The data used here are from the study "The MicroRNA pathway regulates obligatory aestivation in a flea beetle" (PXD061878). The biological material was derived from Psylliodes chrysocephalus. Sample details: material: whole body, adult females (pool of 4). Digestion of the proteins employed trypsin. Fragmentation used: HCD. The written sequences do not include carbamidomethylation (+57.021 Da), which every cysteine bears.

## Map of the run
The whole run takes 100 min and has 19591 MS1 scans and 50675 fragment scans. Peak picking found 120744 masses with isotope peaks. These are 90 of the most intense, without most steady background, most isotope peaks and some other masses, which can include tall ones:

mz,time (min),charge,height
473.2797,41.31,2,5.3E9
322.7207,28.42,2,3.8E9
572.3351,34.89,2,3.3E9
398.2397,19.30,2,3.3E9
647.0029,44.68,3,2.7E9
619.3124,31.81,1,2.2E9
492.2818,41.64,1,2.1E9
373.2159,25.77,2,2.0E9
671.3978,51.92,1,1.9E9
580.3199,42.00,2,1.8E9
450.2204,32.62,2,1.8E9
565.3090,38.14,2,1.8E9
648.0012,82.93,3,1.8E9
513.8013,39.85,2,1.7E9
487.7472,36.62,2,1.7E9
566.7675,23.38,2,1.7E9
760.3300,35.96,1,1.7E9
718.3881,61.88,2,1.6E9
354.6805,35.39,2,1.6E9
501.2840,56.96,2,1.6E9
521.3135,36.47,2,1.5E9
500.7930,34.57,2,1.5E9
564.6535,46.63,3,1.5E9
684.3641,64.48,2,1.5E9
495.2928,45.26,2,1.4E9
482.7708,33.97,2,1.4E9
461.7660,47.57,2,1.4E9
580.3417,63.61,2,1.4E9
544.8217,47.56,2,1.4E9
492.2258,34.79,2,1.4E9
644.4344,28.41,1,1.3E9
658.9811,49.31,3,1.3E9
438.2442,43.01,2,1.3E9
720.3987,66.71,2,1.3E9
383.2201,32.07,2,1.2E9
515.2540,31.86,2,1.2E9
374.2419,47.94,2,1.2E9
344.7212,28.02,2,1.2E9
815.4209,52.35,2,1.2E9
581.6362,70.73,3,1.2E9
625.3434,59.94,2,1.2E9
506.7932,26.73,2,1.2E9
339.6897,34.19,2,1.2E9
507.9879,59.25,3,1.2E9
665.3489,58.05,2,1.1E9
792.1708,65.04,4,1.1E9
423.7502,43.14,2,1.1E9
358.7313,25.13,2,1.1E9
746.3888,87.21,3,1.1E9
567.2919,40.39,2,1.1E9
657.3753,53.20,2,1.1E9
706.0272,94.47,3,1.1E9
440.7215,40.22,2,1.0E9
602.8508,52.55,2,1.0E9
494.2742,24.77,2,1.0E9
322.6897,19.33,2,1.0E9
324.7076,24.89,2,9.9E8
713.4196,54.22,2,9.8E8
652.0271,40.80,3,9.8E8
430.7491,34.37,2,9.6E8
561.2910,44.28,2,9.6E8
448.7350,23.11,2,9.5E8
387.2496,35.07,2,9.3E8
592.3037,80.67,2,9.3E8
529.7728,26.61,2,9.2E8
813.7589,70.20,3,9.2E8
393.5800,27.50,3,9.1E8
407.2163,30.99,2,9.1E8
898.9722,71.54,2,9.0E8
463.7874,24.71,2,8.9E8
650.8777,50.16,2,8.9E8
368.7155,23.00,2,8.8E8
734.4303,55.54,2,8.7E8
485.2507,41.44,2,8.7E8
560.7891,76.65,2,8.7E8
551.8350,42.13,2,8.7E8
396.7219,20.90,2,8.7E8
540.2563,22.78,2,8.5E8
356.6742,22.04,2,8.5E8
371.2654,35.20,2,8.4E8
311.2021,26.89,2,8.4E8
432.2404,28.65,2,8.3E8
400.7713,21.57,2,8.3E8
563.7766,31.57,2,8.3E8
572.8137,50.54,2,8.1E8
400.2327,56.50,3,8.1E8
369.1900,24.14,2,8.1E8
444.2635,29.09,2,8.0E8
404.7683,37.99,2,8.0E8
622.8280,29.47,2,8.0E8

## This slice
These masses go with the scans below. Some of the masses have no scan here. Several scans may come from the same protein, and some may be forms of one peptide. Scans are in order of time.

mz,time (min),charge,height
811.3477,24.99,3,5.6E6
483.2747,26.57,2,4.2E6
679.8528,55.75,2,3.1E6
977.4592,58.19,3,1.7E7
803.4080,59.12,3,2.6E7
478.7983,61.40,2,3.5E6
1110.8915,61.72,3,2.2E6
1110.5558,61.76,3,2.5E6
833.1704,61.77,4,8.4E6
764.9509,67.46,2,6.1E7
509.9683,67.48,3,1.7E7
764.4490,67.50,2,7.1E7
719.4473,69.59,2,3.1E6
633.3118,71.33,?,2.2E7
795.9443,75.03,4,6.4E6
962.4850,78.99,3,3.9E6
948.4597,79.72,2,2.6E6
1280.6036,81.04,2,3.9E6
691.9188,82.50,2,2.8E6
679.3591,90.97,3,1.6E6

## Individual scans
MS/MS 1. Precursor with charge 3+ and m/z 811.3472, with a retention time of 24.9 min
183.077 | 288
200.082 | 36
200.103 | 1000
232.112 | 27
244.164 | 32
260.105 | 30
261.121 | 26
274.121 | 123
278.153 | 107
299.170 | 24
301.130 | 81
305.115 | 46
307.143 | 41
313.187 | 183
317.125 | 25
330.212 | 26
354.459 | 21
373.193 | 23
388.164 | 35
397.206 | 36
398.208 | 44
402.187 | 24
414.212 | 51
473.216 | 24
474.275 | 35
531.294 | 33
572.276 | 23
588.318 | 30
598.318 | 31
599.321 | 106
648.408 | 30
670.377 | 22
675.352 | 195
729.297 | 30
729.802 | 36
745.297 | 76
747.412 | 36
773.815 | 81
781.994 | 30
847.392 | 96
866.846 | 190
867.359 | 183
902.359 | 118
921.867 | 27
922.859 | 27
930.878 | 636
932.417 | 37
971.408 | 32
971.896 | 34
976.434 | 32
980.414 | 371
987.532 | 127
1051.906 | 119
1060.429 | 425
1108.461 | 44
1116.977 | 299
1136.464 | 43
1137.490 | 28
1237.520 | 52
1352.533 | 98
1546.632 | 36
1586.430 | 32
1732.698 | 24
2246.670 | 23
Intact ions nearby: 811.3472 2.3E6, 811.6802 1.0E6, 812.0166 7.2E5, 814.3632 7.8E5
Call: AQICVGAGEGHDTCEGDSGGPVMK, probability 99%
Protein: Peptidase S1 domain-containing protein (PSYICH_LOCUS5028, A0A9P0G6S8)
Identified fragments: b2-NH3 183.08; b2 200.10; internal-CV-CO 232.11; internal-CV 260.11; internal-IC 274.12; y2 278.15; b3 313.19; internal-CVG 317.13; internal-CVGA 388.16; b4 473.22; y4 474.28; y5 531.29; b5 572.28; y6 588.32; y7 675.35; y14++ 745.30; y15++ 773.82; y9 847.39; y17++ 866.85; y18++ 902.36; y19-H2O++ 921.87; b18++ 922.86; y19++ 930.88; y20-H2O++ 971.41; y20-NH3++ 971.90; y10 976.43; y20++ 980.41; y21-NH3++ 1051.91; y21++ 1060.43; y22-NH3++ 1108.46; y22++ 1116.98; y11 1136.46; y12 1237.52; y13 1352.53; y15 1546.63; y17 1732.70

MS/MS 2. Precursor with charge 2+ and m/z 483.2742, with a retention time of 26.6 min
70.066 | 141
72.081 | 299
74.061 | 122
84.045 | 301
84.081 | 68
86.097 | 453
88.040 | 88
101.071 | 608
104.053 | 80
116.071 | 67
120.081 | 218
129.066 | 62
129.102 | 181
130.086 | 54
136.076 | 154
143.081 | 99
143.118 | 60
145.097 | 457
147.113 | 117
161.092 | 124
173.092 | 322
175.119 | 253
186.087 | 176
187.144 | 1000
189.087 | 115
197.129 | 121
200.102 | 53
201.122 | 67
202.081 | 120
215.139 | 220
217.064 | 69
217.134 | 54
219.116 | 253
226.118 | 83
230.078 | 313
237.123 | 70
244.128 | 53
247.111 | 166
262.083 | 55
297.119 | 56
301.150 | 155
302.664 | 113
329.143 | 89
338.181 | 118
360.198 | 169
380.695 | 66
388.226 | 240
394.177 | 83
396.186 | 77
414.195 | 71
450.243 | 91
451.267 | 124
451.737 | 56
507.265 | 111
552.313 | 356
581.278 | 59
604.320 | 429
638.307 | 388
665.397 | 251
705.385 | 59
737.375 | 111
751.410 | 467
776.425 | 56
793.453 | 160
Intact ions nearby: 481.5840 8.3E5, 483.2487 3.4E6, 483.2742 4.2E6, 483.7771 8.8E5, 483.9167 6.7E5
Call: TAQITLYR, probability 99%
Protein: Valine--tRNA ligase (PSYICH_LOCUS2540, A0A9P0G7Q9)
Identified fragments: a1 74.06; imm Q-NH3 84.05; imm L/I 86.10; imm Q 101.07; imm Y 136.08; a2 145.10; b2 173.09; y1 175.12; b3 301.15; y2 338.18; y6-H2O++ 388.23; y3 451.27; y4 552.31; y5 665.40; y6-NH3 776.43; y6 793.45

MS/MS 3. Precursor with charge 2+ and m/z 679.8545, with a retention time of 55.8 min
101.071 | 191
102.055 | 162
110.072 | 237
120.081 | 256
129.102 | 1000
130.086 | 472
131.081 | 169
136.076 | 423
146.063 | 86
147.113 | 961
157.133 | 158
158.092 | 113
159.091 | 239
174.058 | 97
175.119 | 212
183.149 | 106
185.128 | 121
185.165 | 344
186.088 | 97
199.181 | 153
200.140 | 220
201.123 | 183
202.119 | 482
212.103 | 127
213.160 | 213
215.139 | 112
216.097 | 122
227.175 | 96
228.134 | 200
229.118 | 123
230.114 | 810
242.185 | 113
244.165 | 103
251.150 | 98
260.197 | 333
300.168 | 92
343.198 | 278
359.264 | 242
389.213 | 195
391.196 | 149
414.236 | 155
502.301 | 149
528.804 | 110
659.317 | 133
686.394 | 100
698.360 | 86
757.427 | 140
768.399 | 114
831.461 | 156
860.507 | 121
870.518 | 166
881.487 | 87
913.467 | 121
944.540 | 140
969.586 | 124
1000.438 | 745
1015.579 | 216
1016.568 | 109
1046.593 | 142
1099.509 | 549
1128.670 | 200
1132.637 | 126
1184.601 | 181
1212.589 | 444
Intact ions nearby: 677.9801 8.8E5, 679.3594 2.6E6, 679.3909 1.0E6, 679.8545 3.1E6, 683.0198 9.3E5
Call: (ac)-MESLRPEDVLK, probability 99%
Protein: 5'-deoxynucleotidase HDDC2 (PSYICH_LOCUS8218, A0A9P0D0J4)
Identified fragments: imm E 102.06; y1-H2O 129.10; y1-NH3 130.09; a1 146.06; y1 147.11; b1 174.06; y2-H2O 242.19; y2 260.20; y3 359.26; y9++ 528.80; b5 659.32; b8 1000.44; b9 1099.51; a10 1184.60; b10 1212.59

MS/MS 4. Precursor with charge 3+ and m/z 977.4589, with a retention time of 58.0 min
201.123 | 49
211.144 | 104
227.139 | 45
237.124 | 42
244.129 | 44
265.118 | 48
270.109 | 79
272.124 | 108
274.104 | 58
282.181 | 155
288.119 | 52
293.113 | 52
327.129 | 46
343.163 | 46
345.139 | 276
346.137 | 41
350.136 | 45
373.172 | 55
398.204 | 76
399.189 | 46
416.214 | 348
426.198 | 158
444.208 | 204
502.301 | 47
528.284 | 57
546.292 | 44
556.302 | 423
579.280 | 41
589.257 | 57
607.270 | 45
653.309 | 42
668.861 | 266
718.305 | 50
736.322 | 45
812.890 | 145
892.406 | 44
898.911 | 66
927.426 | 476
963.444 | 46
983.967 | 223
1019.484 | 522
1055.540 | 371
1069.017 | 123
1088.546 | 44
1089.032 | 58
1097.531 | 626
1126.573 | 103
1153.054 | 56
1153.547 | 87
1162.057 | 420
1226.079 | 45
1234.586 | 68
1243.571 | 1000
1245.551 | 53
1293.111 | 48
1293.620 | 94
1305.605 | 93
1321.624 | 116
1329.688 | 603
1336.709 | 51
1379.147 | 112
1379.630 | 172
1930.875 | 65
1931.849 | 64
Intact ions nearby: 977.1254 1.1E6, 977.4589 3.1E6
Call: unknown

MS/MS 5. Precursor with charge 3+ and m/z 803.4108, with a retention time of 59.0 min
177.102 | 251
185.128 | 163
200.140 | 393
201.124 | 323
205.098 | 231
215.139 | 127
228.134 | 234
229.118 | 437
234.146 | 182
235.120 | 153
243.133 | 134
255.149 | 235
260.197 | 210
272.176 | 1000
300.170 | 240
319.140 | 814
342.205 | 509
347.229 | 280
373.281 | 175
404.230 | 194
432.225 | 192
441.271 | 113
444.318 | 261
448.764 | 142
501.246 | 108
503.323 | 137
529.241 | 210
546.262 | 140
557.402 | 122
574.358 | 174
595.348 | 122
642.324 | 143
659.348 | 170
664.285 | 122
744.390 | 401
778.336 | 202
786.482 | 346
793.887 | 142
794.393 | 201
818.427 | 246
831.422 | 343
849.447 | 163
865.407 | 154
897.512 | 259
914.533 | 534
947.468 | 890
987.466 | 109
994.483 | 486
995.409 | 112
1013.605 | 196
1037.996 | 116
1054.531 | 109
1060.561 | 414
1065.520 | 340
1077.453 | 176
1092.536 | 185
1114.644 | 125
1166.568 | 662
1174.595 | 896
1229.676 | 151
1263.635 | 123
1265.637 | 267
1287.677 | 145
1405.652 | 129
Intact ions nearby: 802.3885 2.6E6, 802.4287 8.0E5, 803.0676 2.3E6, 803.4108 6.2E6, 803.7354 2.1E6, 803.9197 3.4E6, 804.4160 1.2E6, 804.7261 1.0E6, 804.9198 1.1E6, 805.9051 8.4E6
Call: WIPHENWNTDTVQNDIALIK selected as M+1, probability 98%
Protein: Peptidase S1 domain-containing protein (PSYICH_LOCUS5028, A0A9P0G6S8)
Identified fragments: y2 260.20; a2 272.18; b2 300.17; y3 373.28; y4 444.32; y8-H2O++ 448.76; y5 557.40; internal-PHENW 664.29; y7 786.48; y8-NH3 897.51; y8 914.53; y9 1013.61; y18++ 1054.53; b18-H2O++ 1065.52; y10 1114.64; y11 1229.68

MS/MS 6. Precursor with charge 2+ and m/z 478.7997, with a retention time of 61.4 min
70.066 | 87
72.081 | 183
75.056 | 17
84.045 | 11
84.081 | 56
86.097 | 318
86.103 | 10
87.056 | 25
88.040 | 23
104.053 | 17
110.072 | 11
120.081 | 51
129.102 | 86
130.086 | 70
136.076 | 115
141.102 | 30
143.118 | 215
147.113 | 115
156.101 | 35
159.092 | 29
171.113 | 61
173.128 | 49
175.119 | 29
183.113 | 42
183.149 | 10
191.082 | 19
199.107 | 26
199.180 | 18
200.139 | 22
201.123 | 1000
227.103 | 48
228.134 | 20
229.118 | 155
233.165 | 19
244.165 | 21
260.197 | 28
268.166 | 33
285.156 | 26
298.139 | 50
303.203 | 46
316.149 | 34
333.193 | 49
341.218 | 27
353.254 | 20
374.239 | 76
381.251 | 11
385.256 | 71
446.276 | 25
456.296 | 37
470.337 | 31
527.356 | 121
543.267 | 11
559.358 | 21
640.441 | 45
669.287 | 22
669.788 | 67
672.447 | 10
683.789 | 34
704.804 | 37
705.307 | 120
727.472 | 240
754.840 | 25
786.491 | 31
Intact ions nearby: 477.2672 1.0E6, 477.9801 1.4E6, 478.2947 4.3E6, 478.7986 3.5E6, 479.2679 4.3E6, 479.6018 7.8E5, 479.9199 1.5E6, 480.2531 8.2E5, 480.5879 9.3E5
Call: GINLLLWK, probability 95%
Protein: Peroxidase (PSYICH_LOCUS2199, A0A9P0G724)
Identified fragments: imm K-NH3 84.08; imm L/I 86.10; imm N 87.06; y1-H2O 129.10; y1-NH3 130.09; a2 143.12; y1 147.11; imm W 159.09; b2 171.11; b3 285.16; y2 333.19; internal-INL 341.22; y3 446.28; y4 559.36; y5 672.45; y6 786.49

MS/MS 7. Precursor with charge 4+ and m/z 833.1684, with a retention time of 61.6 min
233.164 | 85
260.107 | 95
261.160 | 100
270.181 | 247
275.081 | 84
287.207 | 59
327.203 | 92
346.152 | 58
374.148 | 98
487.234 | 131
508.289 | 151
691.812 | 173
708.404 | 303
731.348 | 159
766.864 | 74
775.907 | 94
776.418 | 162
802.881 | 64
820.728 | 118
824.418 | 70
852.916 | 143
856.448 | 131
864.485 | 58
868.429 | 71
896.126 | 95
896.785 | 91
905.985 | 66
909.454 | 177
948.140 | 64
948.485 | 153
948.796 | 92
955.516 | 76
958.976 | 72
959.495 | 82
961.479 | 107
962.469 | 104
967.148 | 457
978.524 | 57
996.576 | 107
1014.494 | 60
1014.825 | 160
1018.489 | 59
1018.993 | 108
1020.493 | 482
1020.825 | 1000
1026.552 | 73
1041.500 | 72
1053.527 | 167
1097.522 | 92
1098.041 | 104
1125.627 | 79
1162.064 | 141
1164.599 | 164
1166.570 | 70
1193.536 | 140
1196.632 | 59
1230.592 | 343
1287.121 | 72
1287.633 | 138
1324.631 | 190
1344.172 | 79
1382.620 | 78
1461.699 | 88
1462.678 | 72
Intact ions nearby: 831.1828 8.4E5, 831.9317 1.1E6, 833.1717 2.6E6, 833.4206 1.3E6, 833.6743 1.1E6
Call: GLVCGGVLIHENYVLTAAHCGENGVSISFVR selected as M+1, probability 95%
Protein: Peptidase S1 domain-containing protein (PSYICH_LOCUS5028, A0A9P0G6S8)
Identified fragments: internal-VC 260.11; b3 270.18; internal-CGG 275.08; internal-GGVL 327.20; internal-VCGG 374.15; b5 487.23; y4 508.29; y6 708.40; y13++ 731.35; y14++ 766.86; y22+++ 820.73; y16++ 852.92; y8 864.49; y24+++ 896.13; y17++ 909.45; y26+++ 948.14; y18++ 958.98; y27+++ 967.15; y9 978.52; y28+++ 1020.49; y28+++ isotope 1020.83; y29+++ 1053.53; y20++ 1097.52; y21++ 1162.06; y11 1164.60; y22++ 1230.59; y23++ 1287.12; y23++ isotope 1287.63; y12 1324.63; y13 1461.70

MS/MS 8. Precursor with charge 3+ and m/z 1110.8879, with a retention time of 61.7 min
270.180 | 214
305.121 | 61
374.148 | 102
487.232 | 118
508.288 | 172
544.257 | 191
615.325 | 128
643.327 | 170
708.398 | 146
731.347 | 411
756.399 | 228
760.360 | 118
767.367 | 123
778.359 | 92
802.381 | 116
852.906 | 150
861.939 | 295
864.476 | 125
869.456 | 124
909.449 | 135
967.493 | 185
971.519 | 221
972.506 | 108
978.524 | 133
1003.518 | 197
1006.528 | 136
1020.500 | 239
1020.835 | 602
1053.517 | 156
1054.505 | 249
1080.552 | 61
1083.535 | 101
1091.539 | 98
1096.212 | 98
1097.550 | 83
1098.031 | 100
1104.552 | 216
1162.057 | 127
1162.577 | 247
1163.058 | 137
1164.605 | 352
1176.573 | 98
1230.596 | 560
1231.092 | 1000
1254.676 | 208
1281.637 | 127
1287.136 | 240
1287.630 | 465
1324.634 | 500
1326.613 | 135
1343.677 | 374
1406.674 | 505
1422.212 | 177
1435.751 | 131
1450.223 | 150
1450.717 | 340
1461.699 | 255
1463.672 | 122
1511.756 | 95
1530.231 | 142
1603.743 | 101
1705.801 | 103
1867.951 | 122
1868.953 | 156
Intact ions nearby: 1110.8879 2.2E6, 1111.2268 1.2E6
Call: GLVCGGVLIHENYVLTAAHCGENGVSISFVR selected as M+2, probability 90% / GLVCGGVLIHEN(deam)YVLTAAHCGENGVSISFVR selected as M+1, probability 5%
Deamidation and a 13C precursor both add about 1 Da.
Protein: Peptidase S1 domain-containing protein (PSYICH_LOCUS5028, A0A9P0G6S8)
Identified fragments under the best match: b3 270.18; internal-VCGG 374.15; b5 487.23; y4 508.29; b6 544.26; a7 615.33; b7 643.33; y6 708.40; y13++ 731.35; b8 756.40; y15++ 802.38; y16++ 852.91; y17++ 909.45; y9 978.52; y28+++ 1020.50; y28+++ isotope 1020.84; y29+++ 1053.52; y20++ 1097.55; parent-NH3+++ 1104.55; y21++ 1162.06; y11 1164.61; y22++ 1230.60; y22++ isotope 1231.09; y23++ 1287.14; y23++ isotope 1287.63; y12 1324.63; y24++ 1343.68; y27++ 1450.22; y27++ isotope 1450.72; y13 1461.70; b14 1511.76; y28++ 1530.23; y15 1603.74; b18 1867.95; b18 isotope 1868.95

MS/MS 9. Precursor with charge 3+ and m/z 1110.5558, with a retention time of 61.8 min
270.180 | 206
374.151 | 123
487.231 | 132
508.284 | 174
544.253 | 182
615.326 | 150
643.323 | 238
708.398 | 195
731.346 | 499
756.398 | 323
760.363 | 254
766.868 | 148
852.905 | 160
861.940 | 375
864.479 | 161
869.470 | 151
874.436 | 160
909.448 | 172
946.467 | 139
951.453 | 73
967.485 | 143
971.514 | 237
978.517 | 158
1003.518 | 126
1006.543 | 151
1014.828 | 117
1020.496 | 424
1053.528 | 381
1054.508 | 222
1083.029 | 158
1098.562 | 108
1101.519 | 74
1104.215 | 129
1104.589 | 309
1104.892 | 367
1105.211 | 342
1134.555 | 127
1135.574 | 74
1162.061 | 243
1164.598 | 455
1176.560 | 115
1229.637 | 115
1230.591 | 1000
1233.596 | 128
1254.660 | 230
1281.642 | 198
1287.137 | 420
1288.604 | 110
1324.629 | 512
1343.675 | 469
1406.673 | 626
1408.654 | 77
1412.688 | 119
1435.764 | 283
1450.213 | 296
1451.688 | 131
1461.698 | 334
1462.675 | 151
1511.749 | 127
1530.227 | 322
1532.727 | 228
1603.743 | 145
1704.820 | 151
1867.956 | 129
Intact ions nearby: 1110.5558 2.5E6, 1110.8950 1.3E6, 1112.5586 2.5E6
Call: GLVCGGVLIHENYVLTAAHCGENGVSISFVR selected as M+1, probability 99%
Protein: Peptidase S1 domain-containing protein (PSYICH_LOCUS5028, A0A9P0G6S8)
Identified fragments: b3 270.18; b5 487.23; y4 508.28; b6 544.25; a7 615.33; b7 643.32; y6 708.40; y13++ 731.35; b8 756.40; y14++ 766.87; y16++ 852.91; y8 864.48; b9 869.47; y17++ 909.45; y9 978.52; b10 1006.54; y28+++ 1020.50; b20++ 1083.03; parent-H2O+++ 1104.22; b11 1135.57; y21++ 1162.06; y11 1164.60; y22++ 1230.59; y23++ 1287.14; y12 1324.63; y24++ 1343.68; b13 1412.69; y27++ 1450.21; y13 1461.70; b14 1511.75; y28++ 1530.23; y14 1532.73; y15 1603.74; y16 1704.82; b18 1867.96

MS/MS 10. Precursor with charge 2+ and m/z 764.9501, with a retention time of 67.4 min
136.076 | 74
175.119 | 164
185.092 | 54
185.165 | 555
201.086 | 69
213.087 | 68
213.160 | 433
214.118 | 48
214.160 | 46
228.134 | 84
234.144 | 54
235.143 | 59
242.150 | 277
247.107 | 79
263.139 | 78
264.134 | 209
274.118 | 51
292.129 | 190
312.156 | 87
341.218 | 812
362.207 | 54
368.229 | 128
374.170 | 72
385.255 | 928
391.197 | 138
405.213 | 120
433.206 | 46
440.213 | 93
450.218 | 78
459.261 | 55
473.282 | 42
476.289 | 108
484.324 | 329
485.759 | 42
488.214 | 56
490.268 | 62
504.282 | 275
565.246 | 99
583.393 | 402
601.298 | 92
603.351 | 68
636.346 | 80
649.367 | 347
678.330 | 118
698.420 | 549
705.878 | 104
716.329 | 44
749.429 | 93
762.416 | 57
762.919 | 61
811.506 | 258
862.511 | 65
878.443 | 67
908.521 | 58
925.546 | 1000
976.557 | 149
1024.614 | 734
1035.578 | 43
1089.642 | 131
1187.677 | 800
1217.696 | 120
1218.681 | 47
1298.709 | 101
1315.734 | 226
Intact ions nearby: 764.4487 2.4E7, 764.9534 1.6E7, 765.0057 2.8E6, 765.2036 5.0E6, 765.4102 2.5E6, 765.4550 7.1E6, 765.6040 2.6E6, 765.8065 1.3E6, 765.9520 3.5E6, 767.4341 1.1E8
Call: VLQYVNLDVVPLR selected as M+1, probability 99%
Protein: Peptidase S1 domain-containing protein (PSYICH_LOCUS5028, A0A9P0G6S8)
Identified fragments: imm Y 136.08; y1 175.12; a2 185.17; b2 213.16; internal-VN 214.12; b2 isotope 214.16; internal-NL 228.13; internal-YV-CO 235.14; internal-LQ 242.15; internal-YV 263.14; internal-QY-CO 264.13; internal-QY 292.13; b3 341.22; y3-NH3 368.23; y3 385.26; internal-QYV 391.20; internal-LQY 405.21; a4 476.29; y4 484.32; internal-YVNL 490.27; b4 504.28; y5 583.39; b5 603.35; y11-H2O++ 649.37; y6 698.42; y7 811.51; y8-NH3 908.52; y8 925.55; y9 1024.61; y10 1187.68; y11-NH3 1298.71; y11 1315.73

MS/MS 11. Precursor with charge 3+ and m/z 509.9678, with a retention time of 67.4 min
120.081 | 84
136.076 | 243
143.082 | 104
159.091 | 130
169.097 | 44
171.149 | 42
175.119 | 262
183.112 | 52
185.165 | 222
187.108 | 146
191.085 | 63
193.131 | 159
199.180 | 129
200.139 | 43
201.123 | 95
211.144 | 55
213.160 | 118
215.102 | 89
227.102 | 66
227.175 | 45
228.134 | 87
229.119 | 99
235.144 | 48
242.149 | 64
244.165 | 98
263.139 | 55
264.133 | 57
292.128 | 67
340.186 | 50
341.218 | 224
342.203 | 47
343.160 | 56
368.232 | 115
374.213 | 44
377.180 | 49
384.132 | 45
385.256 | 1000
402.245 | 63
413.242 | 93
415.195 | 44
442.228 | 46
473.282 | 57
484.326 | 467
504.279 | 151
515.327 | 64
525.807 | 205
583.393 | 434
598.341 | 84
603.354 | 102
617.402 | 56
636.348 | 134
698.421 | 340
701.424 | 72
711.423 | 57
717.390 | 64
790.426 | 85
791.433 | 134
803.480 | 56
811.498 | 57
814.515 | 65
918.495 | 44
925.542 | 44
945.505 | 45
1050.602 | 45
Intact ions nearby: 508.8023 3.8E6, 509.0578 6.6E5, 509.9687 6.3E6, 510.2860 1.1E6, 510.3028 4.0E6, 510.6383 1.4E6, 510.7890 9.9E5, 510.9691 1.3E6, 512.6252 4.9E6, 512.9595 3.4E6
Call: VLQYVNLDVVPLR, probability 99%
Protein: Peptidase S1 domain-containing protein (PSYICH_LOCUS5028, A0A9P0G6S8)
Identified fragments: imm Y 136.08; y1 175.12; a2 185.17; internal-DV-CO 187.11; y3++ 193.13; internal-NL-CO 200.14; internal-LD-CO 201.12; internal-PL 211.14; b2 213.16; internal-DV 215.10; internal-NL 228.13; internal-LD 229.12; internal-YV-CO 235.14; internal-LQ 242.15; internal-YV 263.14; internal-QY-CO 264.13; internal-QY 292.13; b3 341.22; internal-NLD 343.16; y3-NH3 368.23; internal-YVN 377.18; y3 385.26; internal-VNLD 442.23; y4 484.33; b4 504.28; y5 583.39; b5 603.35; y6 698.42; b6 717.39; y7 811.50; y8 925.54; b8 945.51

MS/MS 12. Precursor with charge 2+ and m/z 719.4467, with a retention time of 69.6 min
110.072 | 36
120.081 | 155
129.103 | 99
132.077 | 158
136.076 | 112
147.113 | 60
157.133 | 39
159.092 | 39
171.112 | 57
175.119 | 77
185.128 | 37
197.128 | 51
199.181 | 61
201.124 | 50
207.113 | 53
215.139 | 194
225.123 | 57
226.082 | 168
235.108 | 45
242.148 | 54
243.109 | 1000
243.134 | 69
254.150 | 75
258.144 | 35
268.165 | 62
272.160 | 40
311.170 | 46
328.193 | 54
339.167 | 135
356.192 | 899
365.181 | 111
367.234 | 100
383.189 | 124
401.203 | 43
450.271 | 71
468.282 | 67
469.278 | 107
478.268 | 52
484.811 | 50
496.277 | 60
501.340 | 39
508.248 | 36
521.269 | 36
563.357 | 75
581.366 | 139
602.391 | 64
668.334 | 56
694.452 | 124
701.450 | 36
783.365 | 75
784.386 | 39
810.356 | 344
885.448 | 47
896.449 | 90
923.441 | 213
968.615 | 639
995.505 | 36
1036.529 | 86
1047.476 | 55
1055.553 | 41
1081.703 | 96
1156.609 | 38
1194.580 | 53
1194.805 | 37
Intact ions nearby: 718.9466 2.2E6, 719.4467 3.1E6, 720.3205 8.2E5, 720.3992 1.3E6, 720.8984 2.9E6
Call: NQLLPGIVTLIQK selected as M+1, probability 99%
Protein: Myosin motor domain-containing protein (PSYICH_LOCUS5117, A0A9P0G6Y3)
Identified fragments: y1-H2O 129.10; y1 147.11; internal-GI 171.11; internal-TL-H2O 197.13; internal-VT 201.12; internal-TL 215.14; b2-NH3 226.08; internal-QL 242.15; b2 243.11; y2-NH3 258.14; internal-LPG 268.17; b3-NH3 339.17; b3 356.19; internal-PGIV 367.23; internal-PGIVT 468.28; b4 469.28; y9++ 484.81; y4 501.34; internal-PGIVTL 581.37; y5 602.39; y6 701.45; y9 968.62; y10 1081.70

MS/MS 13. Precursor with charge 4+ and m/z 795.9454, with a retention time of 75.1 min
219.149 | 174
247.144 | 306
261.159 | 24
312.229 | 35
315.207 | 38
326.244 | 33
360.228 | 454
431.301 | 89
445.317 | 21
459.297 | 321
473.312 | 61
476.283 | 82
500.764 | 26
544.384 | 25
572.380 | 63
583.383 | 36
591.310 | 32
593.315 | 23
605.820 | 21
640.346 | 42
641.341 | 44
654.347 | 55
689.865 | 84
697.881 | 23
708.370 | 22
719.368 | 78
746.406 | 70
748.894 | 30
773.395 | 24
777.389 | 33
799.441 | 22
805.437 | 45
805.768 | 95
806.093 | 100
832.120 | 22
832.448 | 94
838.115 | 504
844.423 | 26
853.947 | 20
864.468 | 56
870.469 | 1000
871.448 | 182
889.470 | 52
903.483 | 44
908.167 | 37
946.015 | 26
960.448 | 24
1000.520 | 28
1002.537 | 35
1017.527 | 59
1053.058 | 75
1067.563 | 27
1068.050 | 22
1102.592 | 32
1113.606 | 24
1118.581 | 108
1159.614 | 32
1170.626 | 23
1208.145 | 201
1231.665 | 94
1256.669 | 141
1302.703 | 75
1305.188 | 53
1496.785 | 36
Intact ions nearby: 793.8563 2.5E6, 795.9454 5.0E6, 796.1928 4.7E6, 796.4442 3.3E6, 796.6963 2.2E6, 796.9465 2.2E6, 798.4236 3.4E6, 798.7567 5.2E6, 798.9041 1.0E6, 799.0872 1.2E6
Call: FVIVIPPPNVTGSLHLGHALTNAIQDSITR, probability 99%
Protein: Valine--tRNA ligase (PSYICH_LOCUS2540, A0A9P0G7Q9)
Identified fragments: a2 219.15; b2 247.14; internal-VIV 312.23; internal-IVI 326.24; b3 360.23; a4 431.30; b4 459.30; y4 476.28; a5 544.38; b5 572.38; y5 591.31; y6 719.37; y14++ 748.89; y15++ 805.44; y23+++ 805.77; y7 832.45; y24+++ 838.12; y25+++ 870.47; y8 903.48; y26+++ 908.17; y19++ 1002.54; y9 1017.53; y20++ 1053.06; y21++ 1102.59; y10 1118.58; y22++ 1159.61; y23++ 1208.15; y11 1231.67; y24++ 1256.67; y12 1302.70; y25++ 1305.19; y14 1496.79

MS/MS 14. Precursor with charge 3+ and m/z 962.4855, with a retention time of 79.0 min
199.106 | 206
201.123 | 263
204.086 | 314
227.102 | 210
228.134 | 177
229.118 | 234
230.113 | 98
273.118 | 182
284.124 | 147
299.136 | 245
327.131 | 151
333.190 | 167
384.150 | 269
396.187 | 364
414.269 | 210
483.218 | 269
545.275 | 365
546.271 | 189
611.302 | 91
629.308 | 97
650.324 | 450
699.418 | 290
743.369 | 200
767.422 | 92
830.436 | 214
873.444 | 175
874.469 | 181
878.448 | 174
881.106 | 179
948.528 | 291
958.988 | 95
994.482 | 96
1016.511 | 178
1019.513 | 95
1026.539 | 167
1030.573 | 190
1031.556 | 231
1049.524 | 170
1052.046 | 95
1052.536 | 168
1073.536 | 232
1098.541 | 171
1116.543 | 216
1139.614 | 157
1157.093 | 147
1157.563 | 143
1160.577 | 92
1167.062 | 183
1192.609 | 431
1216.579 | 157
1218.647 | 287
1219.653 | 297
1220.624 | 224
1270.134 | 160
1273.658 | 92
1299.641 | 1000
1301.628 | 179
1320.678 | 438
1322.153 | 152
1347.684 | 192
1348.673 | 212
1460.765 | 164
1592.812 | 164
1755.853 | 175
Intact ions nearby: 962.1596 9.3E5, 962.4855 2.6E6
Call: GATGNVATEDLVYMLEGMGVNTGVDLKK selected as M+3, probability 60%
Protein: hydroxymethylglutaryl-CoA lyase (PSYICH_LOCUS4361, A0A9P0CNN2), if the peptide is right
Identified fragments: b3 230.11; b5-NH3 384.15; b6-NH3 483.22; y10 1030.57; y12 1218.65; y12 isotope 1219.65; y13 1347.68; y14 1460.77

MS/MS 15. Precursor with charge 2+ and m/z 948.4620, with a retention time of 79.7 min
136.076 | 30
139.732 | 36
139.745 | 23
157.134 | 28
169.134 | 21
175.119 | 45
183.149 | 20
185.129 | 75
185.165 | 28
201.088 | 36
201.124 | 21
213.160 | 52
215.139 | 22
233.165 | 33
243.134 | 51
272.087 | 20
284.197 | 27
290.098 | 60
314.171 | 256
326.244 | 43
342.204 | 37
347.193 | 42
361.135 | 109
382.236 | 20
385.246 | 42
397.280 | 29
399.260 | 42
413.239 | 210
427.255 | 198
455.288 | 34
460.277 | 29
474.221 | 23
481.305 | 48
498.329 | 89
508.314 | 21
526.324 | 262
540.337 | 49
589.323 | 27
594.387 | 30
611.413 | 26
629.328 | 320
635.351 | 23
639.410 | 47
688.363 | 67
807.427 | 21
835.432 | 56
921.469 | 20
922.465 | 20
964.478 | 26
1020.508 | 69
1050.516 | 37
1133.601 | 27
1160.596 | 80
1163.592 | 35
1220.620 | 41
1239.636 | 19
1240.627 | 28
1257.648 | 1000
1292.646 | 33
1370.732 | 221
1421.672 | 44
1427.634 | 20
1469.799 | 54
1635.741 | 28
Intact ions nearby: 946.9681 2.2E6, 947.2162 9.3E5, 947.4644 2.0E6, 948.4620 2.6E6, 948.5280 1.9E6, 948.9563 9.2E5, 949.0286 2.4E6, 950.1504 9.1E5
Call: IFGGDDASLGQFPWMVR, probability 90%
Protein: Peptidase S1 domain-containing protein (PSYICH_LOCUS5028, A0A9P0G6S8)
Identified fragments: y1 175.12; a2 233.17; y5 688.36; y6 835.43; y8 1020.51; y9 1133.60; y10 1220.62; y15 1635.74

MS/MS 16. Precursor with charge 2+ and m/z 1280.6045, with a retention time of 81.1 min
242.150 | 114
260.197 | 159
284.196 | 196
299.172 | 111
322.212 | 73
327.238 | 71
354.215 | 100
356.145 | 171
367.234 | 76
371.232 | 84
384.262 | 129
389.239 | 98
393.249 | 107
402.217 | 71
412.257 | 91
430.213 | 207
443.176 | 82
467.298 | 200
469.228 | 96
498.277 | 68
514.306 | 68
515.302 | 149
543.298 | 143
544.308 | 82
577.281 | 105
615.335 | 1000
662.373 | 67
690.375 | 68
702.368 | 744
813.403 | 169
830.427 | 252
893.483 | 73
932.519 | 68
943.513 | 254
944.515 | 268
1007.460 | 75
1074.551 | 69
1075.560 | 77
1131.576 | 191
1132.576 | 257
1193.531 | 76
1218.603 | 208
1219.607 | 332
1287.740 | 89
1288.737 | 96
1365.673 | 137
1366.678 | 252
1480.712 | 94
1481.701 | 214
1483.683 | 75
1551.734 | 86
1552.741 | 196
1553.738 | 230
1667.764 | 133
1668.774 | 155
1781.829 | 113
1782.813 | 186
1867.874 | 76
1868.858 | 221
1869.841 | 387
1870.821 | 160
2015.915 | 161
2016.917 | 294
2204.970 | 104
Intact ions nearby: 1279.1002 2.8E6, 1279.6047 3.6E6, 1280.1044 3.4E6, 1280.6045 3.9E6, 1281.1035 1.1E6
Call: no confident match

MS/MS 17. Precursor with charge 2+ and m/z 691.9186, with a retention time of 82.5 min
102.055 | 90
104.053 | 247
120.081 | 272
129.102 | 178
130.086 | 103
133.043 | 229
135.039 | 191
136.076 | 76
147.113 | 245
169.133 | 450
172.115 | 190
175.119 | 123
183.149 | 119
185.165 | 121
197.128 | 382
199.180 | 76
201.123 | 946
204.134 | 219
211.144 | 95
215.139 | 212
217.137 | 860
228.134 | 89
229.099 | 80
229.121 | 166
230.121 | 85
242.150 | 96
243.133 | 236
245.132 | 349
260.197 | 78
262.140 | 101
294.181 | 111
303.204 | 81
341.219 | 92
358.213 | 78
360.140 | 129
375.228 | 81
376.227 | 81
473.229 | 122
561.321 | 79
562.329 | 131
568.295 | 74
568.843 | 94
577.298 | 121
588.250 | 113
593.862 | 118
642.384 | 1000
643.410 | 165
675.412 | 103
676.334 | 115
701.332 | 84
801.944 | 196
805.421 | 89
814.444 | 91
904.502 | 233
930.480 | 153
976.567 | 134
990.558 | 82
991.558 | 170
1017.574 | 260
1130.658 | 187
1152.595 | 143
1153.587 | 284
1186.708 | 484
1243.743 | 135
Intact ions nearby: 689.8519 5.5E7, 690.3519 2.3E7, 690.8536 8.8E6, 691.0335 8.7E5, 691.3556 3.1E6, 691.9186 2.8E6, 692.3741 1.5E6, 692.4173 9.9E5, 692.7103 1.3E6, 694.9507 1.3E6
Call: VPPLFVIDEILK, probability 99%
Protein: RING-type domain-containing protein (PSYICH_LOCUS1112, A0A9P0G479)
Identified fragments: imm E 102.06; imm F 120.08; y1-H2O 129.10; y1-NH3 130.09; y1 147.11; a2 169.13; b2 197.13; y2 260.20; b3 294.18; y10++ 593.86; y11++ 642.38; y8 976.57; y10 1186.71
Apparently also in the isolation window: MLIDPMMLILVERPEFK/3 at m/z 692.38, with b2 245.13; b3 358.21; b6 701.33; y6 805.42; y8 1017.57; y9 1130.66; y10 1243.74

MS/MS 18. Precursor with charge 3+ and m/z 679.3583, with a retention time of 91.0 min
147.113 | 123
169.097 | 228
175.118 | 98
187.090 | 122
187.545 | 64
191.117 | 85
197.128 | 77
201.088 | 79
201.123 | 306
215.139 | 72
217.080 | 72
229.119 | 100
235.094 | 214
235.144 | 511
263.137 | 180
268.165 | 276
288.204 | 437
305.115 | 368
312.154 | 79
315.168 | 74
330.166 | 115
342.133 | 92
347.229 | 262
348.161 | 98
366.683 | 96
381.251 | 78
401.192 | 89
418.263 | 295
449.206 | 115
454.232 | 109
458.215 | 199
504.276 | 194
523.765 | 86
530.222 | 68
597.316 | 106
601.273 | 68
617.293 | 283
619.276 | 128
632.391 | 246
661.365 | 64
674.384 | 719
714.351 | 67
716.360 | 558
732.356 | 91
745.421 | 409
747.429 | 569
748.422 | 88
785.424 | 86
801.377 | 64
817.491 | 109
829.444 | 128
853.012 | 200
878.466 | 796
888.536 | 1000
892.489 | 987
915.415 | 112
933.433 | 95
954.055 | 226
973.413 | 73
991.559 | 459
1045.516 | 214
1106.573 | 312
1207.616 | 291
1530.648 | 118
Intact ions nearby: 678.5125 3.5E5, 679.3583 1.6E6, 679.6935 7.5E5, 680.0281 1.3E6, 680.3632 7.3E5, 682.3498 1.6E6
Call: VYGEPAVLTDIMDTIASLK, probability 99%
Protein: H15 domain-containing protein (PSYICH_LOCUS8356, A0A9P0CY03)
Identified fragments: y1 147.11; internal-PA 169.10; internal-LT-H2O 197.13; y4-NH3++ 201.12; internal-LT 215.14; internal-TD 217.08; internal-DI 229.12; a2 235.14; b2 263.14; internal-PAV 268.17; internal-LTD-H2O 312.15; internal-LTD 330.17; y3 347.23; internal-PAVL 381.25; y4 418.26; b4 449.21; b6 617.29; y6 632.39; b7 716.36; y7 747.43; y15-H2O++ 785.42; b8 829.44; y8 878.47; y9 991.56; b10 1045.52; y10 1106.57; y11 1207.62

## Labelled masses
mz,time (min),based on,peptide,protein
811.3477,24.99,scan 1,AQICVGAGEGHDTCEGDSGGPVMK,Peptidase S1 domain-containing protein (A0A9P0G6S8)
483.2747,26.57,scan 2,TAQITLYR,Valine--tRNA ligase (A0A9P0G7Q9)
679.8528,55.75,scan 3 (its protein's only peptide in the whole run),(ac)-MESLRPEDVLK,5'-deoxynucleotidase HDDC2 (A0A9P0D0J4) (rests on one peptide)
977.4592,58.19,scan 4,unknown,-
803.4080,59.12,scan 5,WIPHENWNTDTVQNDIALIK selected as M+1,Peptidase S1 domain-containing protein (A0A9P0G6S8)
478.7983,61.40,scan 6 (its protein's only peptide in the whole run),GINLLLWK,Peroxidase (A0A9P0G724) (rests on one peptide)
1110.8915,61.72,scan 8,GLVCGGVLIHENYVLTAAHCGENGVSISFVR selected as M+2,Peptidase S1 domain-containing protein (A0A9P0G6S8)
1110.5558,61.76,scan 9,GLVCGGVLIHENYVLTAAHCGENGVSISFVR selected as M+1,Peptidase S1 domain-containing protein (A0A9P0G6S8)
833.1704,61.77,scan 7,GLVCGGVLIHENYVLTAAHCGENGVSISFVR selected as M+1,Peptidase S1 domain-containing protein (A0A9P0G6S8)
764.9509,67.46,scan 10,VLQYVNLDVVPLR selected as M+1,Peptidase S1 domain-containing protein (A0A9P0G6S8)
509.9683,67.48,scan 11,VLQYVNLDVVPLR,Peptidase S1 domain-containing protein (A0A9P0G6S8)
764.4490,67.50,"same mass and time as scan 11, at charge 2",VLQYVNLDVVPLR,Peptidase S1 domain-containing protein (A0A9P0G6S8)
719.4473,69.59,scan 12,NQLLPGIVTLIQK selected as M+1,Myosin motor domain-containing protein (A0A9P0G6Y3)
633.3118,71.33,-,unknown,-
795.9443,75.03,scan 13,FVIVIPPPNVTGSLHLGHALTNAIQDSITR,Valine--tRNA ligase (A0A9P0G7Q9)
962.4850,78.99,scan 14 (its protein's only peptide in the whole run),GATGNVATEDLVYMLEGMGVNTGVDLKK selected as M+3 (uncertain),"hydroxymethylglutaryl-CoA lyase (A0A9P0CNN2), if the peptide is right (rests on one peptide)"
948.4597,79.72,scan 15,IFGGDDASLGQFPWMVR,Peptidase S1 domain-containing protein (A0A9P0G6S8)
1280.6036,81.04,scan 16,unknown,-
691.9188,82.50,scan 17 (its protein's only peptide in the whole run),VPPLFVIDEILK,RING-type domain-containing protein (A0A9P0G479) (rests on one peptide)
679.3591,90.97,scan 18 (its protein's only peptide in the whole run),VYGEPAVLTDIMDTIASLK,H15 domain-containing protein (A0A9P0CY03) (rests on one peptide)

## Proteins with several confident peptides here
- Scans 1, 5, 7, 8, 9, 10, 11 and 15: 5 peptides of Peptidase S1 domain-containing protein (PSYICH_LOCUS5028, A0A9P0G6S8). These scans cover residues 3-19, 29-59, 88-107, 158-170 and 184-207 of its 253 residues.
- Scans 2 and 13: 2 peptides of Valine--tRNA ligase (PSYICH_LOCUS2540, A0A9P0G7Q9). These scans cover residues 125-154 and 831-838 of its 1050 residues.